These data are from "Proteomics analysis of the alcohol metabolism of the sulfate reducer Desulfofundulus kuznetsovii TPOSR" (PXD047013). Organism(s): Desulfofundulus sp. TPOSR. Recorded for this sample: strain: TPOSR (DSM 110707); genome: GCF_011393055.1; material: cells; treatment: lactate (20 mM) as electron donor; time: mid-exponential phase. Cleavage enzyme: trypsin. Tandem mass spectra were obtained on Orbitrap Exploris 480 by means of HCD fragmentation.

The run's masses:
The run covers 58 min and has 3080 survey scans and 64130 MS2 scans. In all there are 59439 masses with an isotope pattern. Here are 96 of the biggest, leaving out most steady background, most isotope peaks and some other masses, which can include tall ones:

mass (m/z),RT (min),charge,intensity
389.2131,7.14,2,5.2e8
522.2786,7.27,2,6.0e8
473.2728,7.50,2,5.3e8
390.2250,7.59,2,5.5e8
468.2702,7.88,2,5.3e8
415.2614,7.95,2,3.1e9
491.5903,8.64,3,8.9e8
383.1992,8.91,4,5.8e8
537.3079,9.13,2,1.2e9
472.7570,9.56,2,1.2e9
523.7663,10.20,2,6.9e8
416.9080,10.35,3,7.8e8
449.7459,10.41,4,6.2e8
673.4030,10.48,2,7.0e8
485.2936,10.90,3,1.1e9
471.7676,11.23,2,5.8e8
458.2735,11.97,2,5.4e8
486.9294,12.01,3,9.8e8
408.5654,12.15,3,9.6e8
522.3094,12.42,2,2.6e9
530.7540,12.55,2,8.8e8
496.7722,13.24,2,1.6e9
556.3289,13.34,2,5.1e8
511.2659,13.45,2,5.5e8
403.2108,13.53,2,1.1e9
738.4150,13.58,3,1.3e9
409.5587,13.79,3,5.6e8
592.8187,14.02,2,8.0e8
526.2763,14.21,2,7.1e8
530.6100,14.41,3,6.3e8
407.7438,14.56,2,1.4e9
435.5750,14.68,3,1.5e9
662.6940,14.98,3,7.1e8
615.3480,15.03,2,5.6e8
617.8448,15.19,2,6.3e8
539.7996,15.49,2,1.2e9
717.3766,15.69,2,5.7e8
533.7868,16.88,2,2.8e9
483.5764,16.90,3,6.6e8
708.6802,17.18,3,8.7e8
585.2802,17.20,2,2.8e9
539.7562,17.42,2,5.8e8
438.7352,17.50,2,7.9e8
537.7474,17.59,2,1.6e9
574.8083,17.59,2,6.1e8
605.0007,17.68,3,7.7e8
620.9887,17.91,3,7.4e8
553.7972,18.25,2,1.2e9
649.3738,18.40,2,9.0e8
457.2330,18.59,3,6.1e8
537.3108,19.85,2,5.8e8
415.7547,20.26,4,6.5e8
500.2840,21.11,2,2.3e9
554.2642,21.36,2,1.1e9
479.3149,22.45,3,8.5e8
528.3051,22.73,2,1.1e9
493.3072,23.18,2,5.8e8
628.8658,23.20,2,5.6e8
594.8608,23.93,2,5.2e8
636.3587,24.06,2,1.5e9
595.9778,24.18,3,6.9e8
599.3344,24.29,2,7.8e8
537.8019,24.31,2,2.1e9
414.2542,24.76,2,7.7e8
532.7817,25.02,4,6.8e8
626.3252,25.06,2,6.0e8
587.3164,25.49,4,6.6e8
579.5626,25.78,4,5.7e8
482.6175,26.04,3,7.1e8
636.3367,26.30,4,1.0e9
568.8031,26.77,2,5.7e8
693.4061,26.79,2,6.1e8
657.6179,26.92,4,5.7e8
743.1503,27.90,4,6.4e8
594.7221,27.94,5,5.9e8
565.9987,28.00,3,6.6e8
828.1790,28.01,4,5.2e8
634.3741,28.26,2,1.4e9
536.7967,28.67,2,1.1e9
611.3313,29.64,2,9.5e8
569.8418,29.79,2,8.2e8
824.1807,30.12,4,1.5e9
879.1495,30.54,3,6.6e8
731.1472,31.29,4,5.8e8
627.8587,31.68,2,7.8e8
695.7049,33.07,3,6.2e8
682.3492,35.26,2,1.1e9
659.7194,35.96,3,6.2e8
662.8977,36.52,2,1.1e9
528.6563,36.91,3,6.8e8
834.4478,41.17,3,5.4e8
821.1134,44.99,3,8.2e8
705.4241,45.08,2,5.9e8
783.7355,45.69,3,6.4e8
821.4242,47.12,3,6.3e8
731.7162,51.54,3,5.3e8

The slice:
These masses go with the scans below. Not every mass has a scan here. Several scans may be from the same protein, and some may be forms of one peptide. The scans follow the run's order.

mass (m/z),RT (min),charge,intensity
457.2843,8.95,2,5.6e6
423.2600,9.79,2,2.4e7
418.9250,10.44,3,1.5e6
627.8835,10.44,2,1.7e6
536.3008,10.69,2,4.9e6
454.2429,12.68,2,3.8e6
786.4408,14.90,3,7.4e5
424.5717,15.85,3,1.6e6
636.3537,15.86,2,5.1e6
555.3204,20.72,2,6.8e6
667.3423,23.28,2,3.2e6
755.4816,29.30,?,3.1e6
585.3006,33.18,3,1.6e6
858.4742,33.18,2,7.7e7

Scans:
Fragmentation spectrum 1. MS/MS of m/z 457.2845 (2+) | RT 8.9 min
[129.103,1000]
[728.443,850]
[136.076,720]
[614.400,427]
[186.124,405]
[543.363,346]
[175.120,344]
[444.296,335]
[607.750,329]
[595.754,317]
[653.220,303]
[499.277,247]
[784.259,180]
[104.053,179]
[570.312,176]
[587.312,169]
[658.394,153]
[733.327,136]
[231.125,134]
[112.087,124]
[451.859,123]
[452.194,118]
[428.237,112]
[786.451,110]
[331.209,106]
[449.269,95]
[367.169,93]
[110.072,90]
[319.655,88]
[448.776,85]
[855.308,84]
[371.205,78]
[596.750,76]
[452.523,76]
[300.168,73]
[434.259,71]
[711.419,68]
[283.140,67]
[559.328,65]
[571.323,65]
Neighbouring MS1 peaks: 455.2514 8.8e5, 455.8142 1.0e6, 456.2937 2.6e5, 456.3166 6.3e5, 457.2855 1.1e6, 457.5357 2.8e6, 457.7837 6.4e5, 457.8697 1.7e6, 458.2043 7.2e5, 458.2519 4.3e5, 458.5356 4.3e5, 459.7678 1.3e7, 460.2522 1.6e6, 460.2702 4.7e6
Peptide matches:
1) GKNAVIVGR | leaning
2) GKNAVLVGR | doubtful
Leucine and isoleucine cannot be told apart here.
Identified fragments (first sequence):
[129.103,1000] = ?
[728.443,850] = y7
[136.076,720] = ?
[614.400,427] = y6
[186.124,405] = b2
[543.363,346] = y5
[175.120,344] = y1
[444.296,335] = y4
[607.750,329] = ?
[595.754,317] = ?
[653.220,303] = ?
[499.277,247] = ?
[784.259,180] = ?
[104.053,179] = ?
[570.312,176] = ?
[587.312,169] = ?
[658.394,153] = ?
[733.327,136] = ?
[231.125,134] = ?
[112.087,124] = immonium R-NH3
[451.859,123] = ?
[452.194,118] = ?
[428.237,112] = ?
[786.451,110] = ?
[331.209,106] = y3
[449.269,95] = ?
[367.169,93] = ?
[110.072,90] = ?
[319.655,88] = ?
[448.776,85] = ?
[855.308,84] = ?
[371.205,78] = b4
[596.750,76] = ?
[452.523,76] = ?
[300.168,73] = b3
[434.259,71] = ?
[711.419,68] = y7-NH3
[283.140,67] = b3-NH3
[559.328,65] = ?
[571.323,65] = ?

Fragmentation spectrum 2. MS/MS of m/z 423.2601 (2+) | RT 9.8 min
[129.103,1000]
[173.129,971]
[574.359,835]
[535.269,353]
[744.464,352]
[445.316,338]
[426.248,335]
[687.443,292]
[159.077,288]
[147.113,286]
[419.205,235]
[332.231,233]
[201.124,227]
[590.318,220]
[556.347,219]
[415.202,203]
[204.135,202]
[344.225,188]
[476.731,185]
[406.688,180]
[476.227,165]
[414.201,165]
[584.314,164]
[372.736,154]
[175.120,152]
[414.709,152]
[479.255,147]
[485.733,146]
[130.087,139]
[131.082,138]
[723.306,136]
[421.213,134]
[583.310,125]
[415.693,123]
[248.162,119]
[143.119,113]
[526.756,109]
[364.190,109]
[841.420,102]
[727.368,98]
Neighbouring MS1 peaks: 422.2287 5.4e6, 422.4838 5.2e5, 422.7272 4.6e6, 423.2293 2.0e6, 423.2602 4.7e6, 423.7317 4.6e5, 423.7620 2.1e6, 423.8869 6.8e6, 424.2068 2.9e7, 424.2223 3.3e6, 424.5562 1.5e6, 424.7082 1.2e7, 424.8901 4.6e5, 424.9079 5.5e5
Peptide matches:
1) TGIEIKGK | confident
Identified fragments:
[129.103,1000] = y1-H2O
[173.129,971] = ?
[574.359,835] = y5
[535.269,353] = ?
[744.464,352] = y7
[445.316,338] = y4
[426.248,335] = ?
[687.443,292] = y6
[159.077,288] = b2
[147.113,286] = y1
[419.205,235] = ?
[332.231,233] = y3
[201.124,227] = ?
[590.318,220] = ?
[556.347,219] = y5-H2O
[415.202,203] = ?
[204.135,202] = y2
[344.225,188] = y6^2
[476.731,185] = ?
[406.688,180] = ?
[476.227,165] = ?
[414.201,165] = ?
[584.314,164] = ?
[372.736,154] = y7^2
[175.120,152] = ?
[414.709,152] = ?
[479.255,147] = ?
[485.733,146] = ?
[130.087,139] = y1-NH3
[131.082,138] = a2
[723.306,136] = ?
[421.213,134] = ?
[583.310,125] = ?
[415.693,123] = ?
[248.162,119] = ?
[143.119,113] = ?
[526.756,109] = ?
[364.190,109] = ?
[841.420,102] = ?
[727.368,98] = ?

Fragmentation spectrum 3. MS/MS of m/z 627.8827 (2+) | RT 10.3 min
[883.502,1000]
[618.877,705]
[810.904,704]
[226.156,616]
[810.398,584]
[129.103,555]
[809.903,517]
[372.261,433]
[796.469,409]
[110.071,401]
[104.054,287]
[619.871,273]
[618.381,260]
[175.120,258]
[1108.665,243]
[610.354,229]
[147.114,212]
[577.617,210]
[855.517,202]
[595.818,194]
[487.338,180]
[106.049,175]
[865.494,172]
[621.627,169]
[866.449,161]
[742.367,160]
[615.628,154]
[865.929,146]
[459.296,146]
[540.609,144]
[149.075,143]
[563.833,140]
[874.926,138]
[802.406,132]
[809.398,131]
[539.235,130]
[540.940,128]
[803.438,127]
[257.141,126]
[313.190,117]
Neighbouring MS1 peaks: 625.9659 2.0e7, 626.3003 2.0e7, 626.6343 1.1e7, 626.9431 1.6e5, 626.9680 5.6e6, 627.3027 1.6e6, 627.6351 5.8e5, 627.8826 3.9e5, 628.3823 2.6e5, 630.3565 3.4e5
Peptide matches:
1) QRVLEAVSPKK | fairly confident
Identified fragments:
[883.502,1000] = b8
[618.877,705] = prec-H2O^2
[810.904,704] = ?
[226.156,616] = ?
[810.398,584] = ?
[129.103,555] = y1-H2O
[809.903,517] = ?
[372.261,433] = y3
[796.469,409] = b7
[110.071,401] = ?
[104.054,287] = ?
[619.871,273] = ?
[618.381,260] = ?
[175.120,258] = ?
[1108.665,243] = b10
[610.354,229] = ?
[147.114,212] = y1
[577.617,210] = ?
[855.517,202] = ?
[595.818,194] = ?
[487.338,180] = ?
[106.049,175] = ?
[865.494,172] = b8-H2O
[621.627,169] = ?
[866.449,161] = ?
[742.367,160] = ?
[615.628,154] = ?
[865.929,146] = ?
[459.296,146] = y4
[540.609,144] = ?
[149.075,143] = ?
[563.833,140] = ?
[874.926,138] = ?
[802.406,132] = ?
[809.398,131] = ?
[539.235,130] = ?
[540.940,128] = ?
[803.438,127] = ?
[257.141,126] = ?
[313.190,117] = internal-SPK

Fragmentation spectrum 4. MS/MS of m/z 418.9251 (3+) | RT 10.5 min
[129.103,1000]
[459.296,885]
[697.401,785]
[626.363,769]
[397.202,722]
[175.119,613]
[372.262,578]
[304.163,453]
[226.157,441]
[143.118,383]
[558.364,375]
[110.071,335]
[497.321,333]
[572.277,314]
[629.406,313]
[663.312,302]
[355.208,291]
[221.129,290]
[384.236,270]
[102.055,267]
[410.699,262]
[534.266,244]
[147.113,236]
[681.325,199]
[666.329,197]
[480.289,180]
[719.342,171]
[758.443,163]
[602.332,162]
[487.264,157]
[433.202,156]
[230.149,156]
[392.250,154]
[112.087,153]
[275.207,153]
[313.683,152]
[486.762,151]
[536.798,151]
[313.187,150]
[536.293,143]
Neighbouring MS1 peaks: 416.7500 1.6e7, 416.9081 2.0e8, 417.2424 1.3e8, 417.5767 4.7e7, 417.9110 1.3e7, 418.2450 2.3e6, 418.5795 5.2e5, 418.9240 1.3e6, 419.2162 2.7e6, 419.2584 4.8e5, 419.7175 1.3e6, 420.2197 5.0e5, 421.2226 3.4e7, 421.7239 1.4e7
The same neutral mass as scan 3, in a different charge state and at about the same time. Recurring here: scan 3's y1, y3 and y4.
Peptide matches:
1) QRVLEAVSPKK | confident
Identified fragments:
[129.103,1000] = y1-H2O
[459.296,885] = y4
[697.401,785] = b6
[626.363,769] = b5
[397.202,722] = ?
[175.119,613] = ?
[372.262,578] = y3
[304.163,453] = ?
[226.157,441] = internal-PK
[143.118,383] = ?
[558.364,375] = y5
[110.071,335] = ?
[497.321,333] = b4
[572.277,314] = ?
[629.406,313] = y6
[663.312,302] = ?
[355.208,291] = ?
[221.129,290] = ?
[384.236,270] = b3
[102.055,267] = immonium E
[410.699,262] = ?
[534.266,244] = ?
[147.113,236] = y1
[681.325,199] = ?
[666.329,197] = ?
[480.289,180] = b4-NH3
[719.342,171] = ?
[758.443,163] = y7
[602.332,162] = ?
[487.264,157] = ?
[433.202,156] = ?
[230.149,156] = y4^2
[392.250,154] = ?
[112.087,153] = immonium R-NH3
[275.207,153] = y2
[313.683,152] = b5^2
[486.762,151] = ?
[536.798,151] = ?
[313.187,150] = internal-SPK
[536.293,143] = ?

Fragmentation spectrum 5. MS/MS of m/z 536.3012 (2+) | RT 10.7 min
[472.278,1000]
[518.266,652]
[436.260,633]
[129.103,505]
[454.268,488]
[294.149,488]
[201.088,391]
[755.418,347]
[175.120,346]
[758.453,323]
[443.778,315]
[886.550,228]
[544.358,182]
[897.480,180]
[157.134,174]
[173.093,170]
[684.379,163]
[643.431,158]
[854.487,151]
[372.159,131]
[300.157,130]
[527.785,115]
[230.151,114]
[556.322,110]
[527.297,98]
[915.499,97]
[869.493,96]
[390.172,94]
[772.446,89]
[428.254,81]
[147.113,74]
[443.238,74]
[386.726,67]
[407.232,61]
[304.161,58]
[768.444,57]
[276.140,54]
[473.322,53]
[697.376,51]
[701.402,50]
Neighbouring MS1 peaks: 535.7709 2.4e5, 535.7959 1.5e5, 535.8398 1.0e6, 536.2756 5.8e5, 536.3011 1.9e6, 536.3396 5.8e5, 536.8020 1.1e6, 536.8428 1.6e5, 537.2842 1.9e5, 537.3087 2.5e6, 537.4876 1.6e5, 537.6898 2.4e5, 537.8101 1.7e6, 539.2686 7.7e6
Peptide matches:
1) AEVAQLRER | confident
Identified fragments:
[472.278,1000] = ?
[518.266,652] = ?
[436.260,633] = y7^2
[129.103,505] = ?
[454.268,488] = ?
[294.149,488] = ?
[201.088,391] = b2
[755.418,347] = y6-NH3
[175.120,346] = y1
[758.453,323] = ?
[443.778,315] = ?
[886.550,228] = ?
[544.358,182] = ?
[897.480,180] = b8
[157.134,174] = ?
[173.093,170] = a2
[684.379,163] = y5-NH3
[643.431,158] = ?
[854.487,151] = y7-NH3
[372.159,131] = ?
[300.157,130] = b3
[527.785,115] = prec-NH3^2
[230.151,114] = ?
[556.322,110] = y4-NH3
[527.297,98] = prec-H2O^2
[915.499,97] = ?
[869.493,96] = a8
[390.172,94] = ?
[772.446,89] = y6
[428.254,81] = ?
[147.113,74] = ?
[443.238,74] = y3-NH3
[386.726,67] = y6^2
[407.232,61] = ?
[304.161,58] = y2
[768.444,57] = b7
[276.140,54] = ?
[473.322,53] = ?
[697.376,51] = ?
[701.402,50] = y5
Further peaks fit a co-eluting peptide: AIKDVAGIKR, charge 2, m/z 535.84; its peaks: b4 428.254, y4 473.322, y5 544.358, y6 643.431, y7 758.453, y8 886.550

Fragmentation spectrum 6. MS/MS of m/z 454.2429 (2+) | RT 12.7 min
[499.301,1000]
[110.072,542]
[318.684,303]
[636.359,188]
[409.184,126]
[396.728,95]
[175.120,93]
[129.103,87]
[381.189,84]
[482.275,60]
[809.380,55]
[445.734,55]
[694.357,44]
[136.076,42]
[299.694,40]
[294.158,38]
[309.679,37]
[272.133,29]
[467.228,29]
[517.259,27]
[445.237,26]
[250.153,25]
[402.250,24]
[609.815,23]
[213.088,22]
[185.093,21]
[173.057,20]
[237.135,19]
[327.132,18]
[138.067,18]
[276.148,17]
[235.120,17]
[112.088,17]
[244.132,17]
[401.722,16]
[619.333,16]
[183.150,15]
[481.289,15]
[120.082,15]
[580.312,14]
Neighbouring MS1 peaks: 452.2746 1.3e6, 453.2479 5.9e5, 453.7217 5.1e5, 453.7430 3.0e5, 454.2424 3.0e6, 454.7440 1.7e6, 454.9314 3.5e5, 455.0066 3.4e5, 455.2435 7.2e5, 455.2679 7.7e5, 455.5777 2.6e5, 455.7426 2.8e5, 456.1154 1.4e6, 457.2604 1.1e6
Peptide matches:
1) DGVHPINR | confident
Identified fragments:
[499.301,1000] = y4
[110.072,542] = immonium H
[318.684,303] = y5^2
[636.359,188] = y5
[409.184,126] = b4
[396.728,95] = y7^2
[175.120,93] = y1
[129.103,87] = ?
[381.189,84] = a4
[482.275,60] = y4-NH3
[809.380,55] = ?
[445.734,55] = prec-NH3^2
[694.357,44] = ?
[136.076,42] = ?
[299.694,40] = ?
[294.158,38] = internal-GVH
[309.679,37] = ?
[272.133,29] = y2-NH3
[467.228,29] = ?
[517.259,27] = ?
[445.237,26] = prec-H2O^2
[250.153,25] = y4^2
[402.250,24] = y3
[609.815,23] = ?
[213.088,22] = ?
[185.093,21] = ?
[173.057,20] = b2
[237.135,19] = internal-VH
[327.132,18] = ?
[138.067,18] = ?
[276.148,17] = ?
[235.120,17] = internal-HP
[112.088,17] = immonium R-NH3
[244.132,17] = a3
[401.722,16] = ?
[619.333,16] = y5-NH3
[183.150,15] = ?
[481.289,15] = y4-H2O
[120.082,15] = ?
[580.312,14] = ?

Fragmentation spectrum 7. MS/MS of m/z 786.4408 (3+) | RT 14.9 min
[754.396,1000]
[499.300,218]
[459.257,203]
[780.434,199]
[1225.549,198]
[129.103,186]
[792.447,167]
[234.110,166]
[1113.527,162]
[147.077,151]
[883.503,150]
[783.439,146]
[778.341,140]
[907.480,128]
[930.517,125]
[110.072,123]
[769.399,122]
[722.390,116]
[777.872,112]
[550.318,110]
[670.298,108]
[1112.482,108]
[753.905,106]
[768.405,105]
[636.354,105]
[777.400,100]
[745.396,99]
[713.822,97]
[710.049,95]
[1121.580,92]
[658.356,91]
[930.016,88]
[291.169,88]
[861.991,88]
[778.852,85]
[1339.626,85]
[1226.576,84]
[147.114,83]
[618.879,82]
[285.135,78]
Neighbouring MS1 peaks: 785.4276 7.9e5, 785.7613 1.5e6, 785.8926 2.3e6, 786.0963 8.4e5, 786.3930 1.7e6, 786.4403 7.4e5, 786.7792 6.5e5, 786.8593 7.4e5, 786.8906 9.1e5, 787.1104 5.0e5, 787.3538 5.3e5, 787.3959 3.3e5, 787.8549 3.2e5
Peptide matches:
1) QRVLEAVSPKKDVDGVHPINR | fairly confident
Identified fragments:
[754.396,1000] = ?
[499.300,218] = y4
[459.257,203] = ?
[780.434,199] = prec-H2O^3
[1225.549,198] = ?
[129.103,186] = ?
[792.447,167] = y7
[234.110,166] = ?
[1113.527,162] = ?
[147.077,151] = ?
[883.503,150] = b8
[783.439,146] = b14^2
[778.341,140] = ?
[907.480,128] = y8
[930.517,125] = b17^2 13C
[110.072,123] = immonium H
[769.399,122] = ?
[722.390,116] = ?
[777.872,112] = ?
[550.318,110] = ?
[670.298,108] = ?
[1112.482,108] = ?
[753.905,106] = ?
[768.405,105] = ?
[636.354,105] = y5
[777.400,100] = ?
[745.396,99] = ?
[713.822,97] = ?
[710.049,95] = ?
[1121.580,92] = y10
[658.356,91] = ?
[930.016,88] = b17^2
[291.169,88] = ?
[861.991,88] = ?
[778.852,85] = ?
[1339.626,85] = ?
[1226.576,84] = ?
[147.114,83] = ?
[618.879,82] = b11^2
[285.135,78] = ?

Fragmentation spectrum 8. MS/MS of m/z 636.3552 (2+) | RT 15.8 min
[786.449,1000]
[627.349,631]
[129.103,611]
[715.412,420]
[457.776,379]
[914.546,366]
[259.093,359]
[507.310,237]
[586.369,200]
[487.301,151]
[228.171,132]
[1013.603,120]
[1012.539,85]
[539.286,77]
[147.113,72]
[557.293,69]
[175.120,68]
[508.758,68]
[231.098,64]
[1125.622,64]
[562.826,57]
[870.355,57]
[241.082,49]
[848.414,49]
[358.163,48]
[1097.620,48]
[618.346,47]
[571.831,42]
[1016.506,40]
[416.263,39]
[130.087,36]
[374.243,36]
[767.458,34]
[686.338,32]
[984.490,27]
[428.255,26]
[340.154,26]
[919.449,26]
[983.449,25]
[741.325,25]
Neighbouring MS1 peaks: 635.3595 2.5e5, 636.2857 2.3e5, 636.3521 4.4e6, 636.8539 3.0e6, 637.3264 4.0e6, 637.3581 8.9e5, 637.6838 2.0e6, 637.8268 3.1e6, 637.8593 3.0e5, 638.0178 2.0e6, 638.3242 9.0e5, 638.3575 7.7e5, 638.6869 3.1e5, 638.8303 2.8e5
Peptide matches:
1) EEVKAEVAQLR | confident
Identified fragments:
[786.449,1000] = y7
[627.349,631] = prec-H2O^2
[129.103,611] = ?
[715.412,420] = y6
[457.776,379] = y8^2
[914.546,366] = y8
[259.093,359] = b2
[507.310,237] = y9^2
[586.369,200] = y5
[487.301,151] = y4
[228.171,132] = internal-VK
[1013.603,120] = ?
[1012.539,85] = ?
[539.286,77] = b5-H2O
[147.113,72] = ?
[557.293,69] = b5
[175.120,68] = y1
[508.758,68] = ?
[231.098,64] = a2
[1125.622,64] = y10-NH3
[562.826,57] = y10-H2O^2
[870.355,57] = ?
[241.082,49] = b2-H2O
[848.414,49] = ?
[358.163,48] = b3
[1097.620,48] = ?
[618.346,47] = ?
[571.831,42] = y10^2
[1016.506,40] = ?
[416.263,39] = y3
[130.087,36] = ?
[374.243,36] = ?
[767.458,34] = ?
[686.338,32] = b6
[984.490,27] = ?
[428.255,26] = internal-EVKA
[340.154,26] = b3-H2O
[919.449,26] = ?
[983.449,25] = ?
[741.325,25] = ?

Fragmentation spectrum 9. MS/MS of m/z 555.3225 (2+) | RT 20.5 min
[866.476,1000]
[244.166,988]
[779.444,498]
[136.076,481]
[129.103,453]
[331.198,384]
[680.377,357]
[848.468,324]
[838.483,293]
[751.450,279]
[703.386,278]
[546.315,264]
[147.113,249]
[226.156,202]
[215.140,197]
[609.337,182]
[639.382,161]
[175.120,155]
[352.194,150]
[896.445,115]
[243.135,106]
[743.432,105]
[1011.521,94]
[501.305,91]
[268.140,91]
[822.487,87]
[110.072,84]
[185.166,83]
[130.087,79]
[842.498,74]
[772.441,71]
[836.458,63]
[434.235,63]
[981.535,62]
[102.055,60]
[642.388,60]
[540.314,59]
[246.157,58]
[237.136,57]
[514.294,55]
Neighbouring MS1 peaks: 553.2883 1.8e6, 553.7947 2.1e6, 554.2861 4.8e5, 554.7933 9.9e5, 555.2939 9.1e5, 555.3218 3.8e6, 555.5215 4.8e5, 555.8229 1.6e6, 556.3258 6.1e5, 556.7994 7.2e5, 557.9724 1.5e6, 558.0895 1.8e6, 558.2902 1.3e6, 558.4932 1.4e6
Peptide matches:
1) (pyro)-QRVLEAVSPK | confident
Identified fragments:
[866.476,1000] = b8
[244.166,988] = y2
[779.444,498] = b7
[136.076,481] = ?
[129.103,453] = y1-H2O
[331.198,384] = y3
[680.377,357] = b6
[848.468,324] = b8-H2O
[838.483,293] = a8
[751.450,279] = a7
[703.386,278] = ?
[546.315,264] = prec-H2O^2
[147.113,249] = y1
[226.156,202] = y2-H2O
[215.140,197] = internal-LE-CO
[609.337,182] = b5
[639.382,161] = ?
[175.120,155] = ?
[352.194,150] = ?
[896.445,115] = ?
[243.135,106] = internal-LE
[743.432,105] = y7
[1011.521,94] = ?
[501.305,91] = y5
[268.140,91] = b2
[822.487,87] = ?
[110.072,84] = ?
[185.166,83] = ?
[130.087,79] = y1-NH3
[842.498,74] = y8
[772.441,71] = ?
[836.458,63] = ?
[434.235,63] = ?
[981.535,62] = ?
[102.055,60] = immonium E
[642.388,60] = ?
[540.314,59] = ?
[246.157,58] = ?
[237.136,57] = ?
[514.294,55] = ?

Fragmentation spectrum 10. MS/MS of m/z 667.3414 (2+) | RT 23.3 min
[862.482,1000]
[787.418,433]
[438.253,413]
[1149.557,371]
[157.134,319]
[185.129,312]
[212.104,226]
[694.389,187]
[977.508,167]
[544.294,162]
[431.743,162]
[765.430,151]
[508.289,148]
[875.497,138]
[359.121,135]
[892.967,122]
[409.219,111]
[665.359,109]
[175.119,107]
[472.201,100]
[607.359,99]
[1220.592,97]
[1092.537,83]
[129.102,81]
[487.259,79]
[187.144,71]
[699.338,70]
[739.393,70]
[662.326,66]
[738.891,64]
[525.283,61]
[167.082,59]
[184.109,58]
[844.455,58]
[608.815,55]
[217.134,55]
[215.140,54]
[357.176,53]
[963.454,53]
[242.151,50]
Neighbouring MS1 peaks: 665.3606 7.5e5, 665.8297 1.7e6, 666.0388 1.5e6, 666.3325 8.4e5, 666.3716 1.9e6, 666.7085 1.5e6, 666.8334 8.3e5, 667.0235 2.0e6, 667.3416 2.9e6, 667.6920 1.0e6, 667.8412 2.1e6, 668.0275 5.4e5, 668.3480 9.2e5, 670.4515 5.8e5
Peptide matches:
1) LAGDDPASVVYAR | confident
Identified fragments:
[862.482,1000] = y8
[787.418,433] = ?
[438.253,413] = ?
[1149.557,371] = y11
[157.134,319] = a2
[185.129,312] = b2
[212.104,226] = ?
[694.389,187] = y6
[977.508,167] = y9
[544.294,162] = ?
[431.743,162] = y8^2
[765.430,151] = y7
[508.289,148] = y4
[875.497,138] = ?
[359.121,135] = internal-AGDD
[892.967,122] = ?
[409.219,111] = y3
[665.359,109] = ?
[175.119,107] = y1
[472.201,100] = b5
[607.359,99] = y5
[1220.592,97] = y12
[1092.537,83] = y10
[129.102,81] = ?
[487.259,79] = ?
[187.144,71] = ?
[699.338,70] = ?
[739.393,70] = ?
[662.326,66] = ?
[738.891,64] = ?
[525.283,61] = ?
[167.082,59] = ?
[184.109,58] = ?
[844.455,58] = ?
[608.815,55] = ?
[217.134,55] = ?
[215.140,54] = ?
[357.176,53] = b4
[963.454,53] = ?
[242.151,50] = b3

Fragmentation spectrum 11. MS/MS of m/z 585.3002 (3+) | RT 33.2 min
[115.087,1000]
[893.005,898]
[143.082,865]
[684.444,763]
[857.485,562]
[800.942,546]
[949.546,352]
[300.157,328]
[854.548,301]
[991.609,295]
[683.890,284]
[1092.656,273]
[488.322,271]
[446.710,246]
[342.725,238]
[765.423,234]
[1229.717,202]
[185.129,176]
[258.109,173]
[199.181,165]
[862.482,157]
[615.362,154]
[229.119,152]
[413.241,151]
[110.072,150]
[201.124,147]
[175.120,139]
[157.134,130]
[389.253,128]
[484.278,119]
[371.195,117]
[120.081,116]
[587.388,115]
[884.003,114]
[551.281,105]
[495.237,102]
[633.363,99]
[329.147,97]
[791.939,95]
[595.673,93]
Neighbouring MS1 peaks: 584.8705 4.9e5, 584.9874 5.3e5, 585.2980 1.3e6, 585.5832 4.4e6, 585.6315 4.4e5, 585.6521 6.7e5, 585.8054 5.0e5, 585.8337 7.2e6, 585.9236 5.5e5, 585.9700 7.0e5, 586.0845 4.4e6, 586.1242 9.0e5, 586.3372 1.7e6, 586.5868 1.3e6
Peptide matches:
1) LAVVLAGDDPASVVYAR with a calcium ion in place of two protons (+37.947 Da) (unlocalised) | tentative
Identified fragments:
[115.087,1000] = ?
[893.005,898] = ?
[143.082,865] = ?
[684.444,763] = ?
[857.485,562] = ?
[800.942,546] = ?
[949.546,352] = ?
[300.157,328] = ?
[854.548,301] = ?
[991.609,295] = ?
[683.890,284] = ?
[1092.656,273] = ?
[488.322,271] = ?
[446.710,246] = ?
[342.725,238] = ?
[765.423,234] = y7
[1229.717,202] = ?
[185.129,176] = b2
[258.109,173] = ?
[199.181,165] = ?
[862.482,157] = y8
[615.362,154] = ?
[229.119,152] = ?
[413.241,151] = ?
[110.072,150] = ?
[201.124,147] = ?
[175.120,139] = y1
[157.134,130] = a2
[389.253,128] = ?
[484.278,119] = ?
[371.195,117] = ?
[120.081,116] = ?
[587.388,115] = ?
[884.003,114] = ?
[551.281,105] = ?
[495.237,102] = ?
[633.363,99] = ?
[329.147,97] = ?
[791.939,95] = ?
[595.673,93] = ?

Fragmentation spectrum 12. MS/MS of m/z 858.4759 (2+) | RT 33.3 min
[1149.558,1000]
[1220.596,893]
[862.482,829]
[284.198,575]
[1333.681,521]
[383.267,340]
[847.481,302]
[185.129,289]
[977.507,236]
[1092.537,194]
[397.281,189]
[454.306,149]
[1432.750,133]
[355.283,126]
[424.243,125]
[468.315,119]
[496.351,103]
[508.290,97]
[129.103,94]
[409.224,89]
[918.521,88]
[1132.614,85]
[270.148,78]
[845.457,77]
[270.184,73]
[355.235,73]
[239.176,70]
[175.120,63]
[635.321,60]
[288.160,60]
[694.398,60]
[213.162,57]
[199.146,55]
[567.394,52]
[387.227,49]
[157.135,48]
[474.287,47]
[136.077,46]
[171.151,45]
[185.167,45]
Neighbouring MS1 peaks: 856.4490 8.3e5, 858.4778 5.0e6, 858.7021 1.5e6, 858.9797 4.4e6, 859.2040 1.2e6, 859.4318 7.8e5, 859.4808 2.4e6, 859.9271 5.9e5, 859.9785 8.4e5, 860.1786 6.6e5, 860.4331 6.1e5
Compared with scan 10, this peptide measures about 382.27 Da heavier. The peaks in common include that scan's y3, y4, y6, y8, y9, y10, y11 and y12.
Peptide matches:
1) LAVVLAGDDPASVVYAR | confident
Identified fragments:
[1149.558,1000] = y11
[1220.596,893] = y12
[862.482,829] = y8
[284.198,575] = b3
[1333.681,521] = y13
[383.267,340] = b4
[847.481,302] = ?
[185.129,289] = b2
[977.507,236] = y9
[1092.537,194] = y10
[397.281,189] = ?
[454.306,149] = ?
[1432.750,133] = y14
[355.283,126] = ?
[424.243,125] = ?
[468.315,119] = ?
[496.351,103] = b5
[508.290,97] = y4
[129.103,94] = ?
[409.224,89] = y3
[918.521,88] = ?
[1132.614,85] = ?
[270.148,78] = ?
[845.457,77] = y8-NH3
[270.184,73] = internal-AVV
[355.235,73] = ?
[239.176,70] = ?
[175.120,63] = y1
[635.321,60] = ?
[288.160,60] = ?
[694.398,60] = y6
[213.162,57] = internal-VL
[199.146,55] = internal-VV
[567.394,52] = b6
[387.227,49] = ?
[157.135,48] = a2
[474.287,47] = ?
[136.077,46] = immonium Y
[171.151,45] = internal-VV-CO
[185.167,45] = internal-VL-CO

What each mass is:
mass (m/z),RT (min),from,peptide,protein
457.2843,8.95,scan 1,GKNAVIVGR (I or L uncertain),folD
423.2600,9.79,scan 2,TGIEIKGK,folD
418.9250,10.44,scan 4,QRVLEAVSPKK,folD
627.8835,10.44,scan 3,QRVLEAVSPKK,folD
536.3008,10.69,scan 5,AEVAQLRER,folD
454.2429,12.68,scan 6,DGVHPINR,folD
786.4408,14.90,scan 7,QRVLEAVSPKKDVDGVHPINR,folD
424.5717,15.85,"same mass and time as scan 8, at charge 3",EEVKAEVAQLR,folD
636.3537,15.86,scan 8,EEVKAEVAQLR,folD
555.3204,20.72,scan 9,(pyro)-QRVLEAVSPK,folD
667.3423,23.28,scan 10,LAGDDPASVVYAR,folD
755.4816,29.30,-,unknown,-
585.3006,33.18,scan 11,"LAVVLAGDDPASVVYAR, carrying a calcium ion in place of two protons (+37.947 Da) at an undetermined site (only a guess)","folD, if the peptide is right"
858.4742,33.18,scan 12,LAVVLAGDDPASVVYAR,folD

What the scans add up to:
- Scans 1, 2, 3, 4, 5, 6, 7, 8, 9, 10 and 12: 10 peptides of Bifunctional protein FolD (folD, A0A1M6I5N1, Desulfofundulus thermosubterraneus). These scans cover residues 17-29, 35-51, 107-127 and 152-166 of its 283 residues. Scan 11 may belong here too.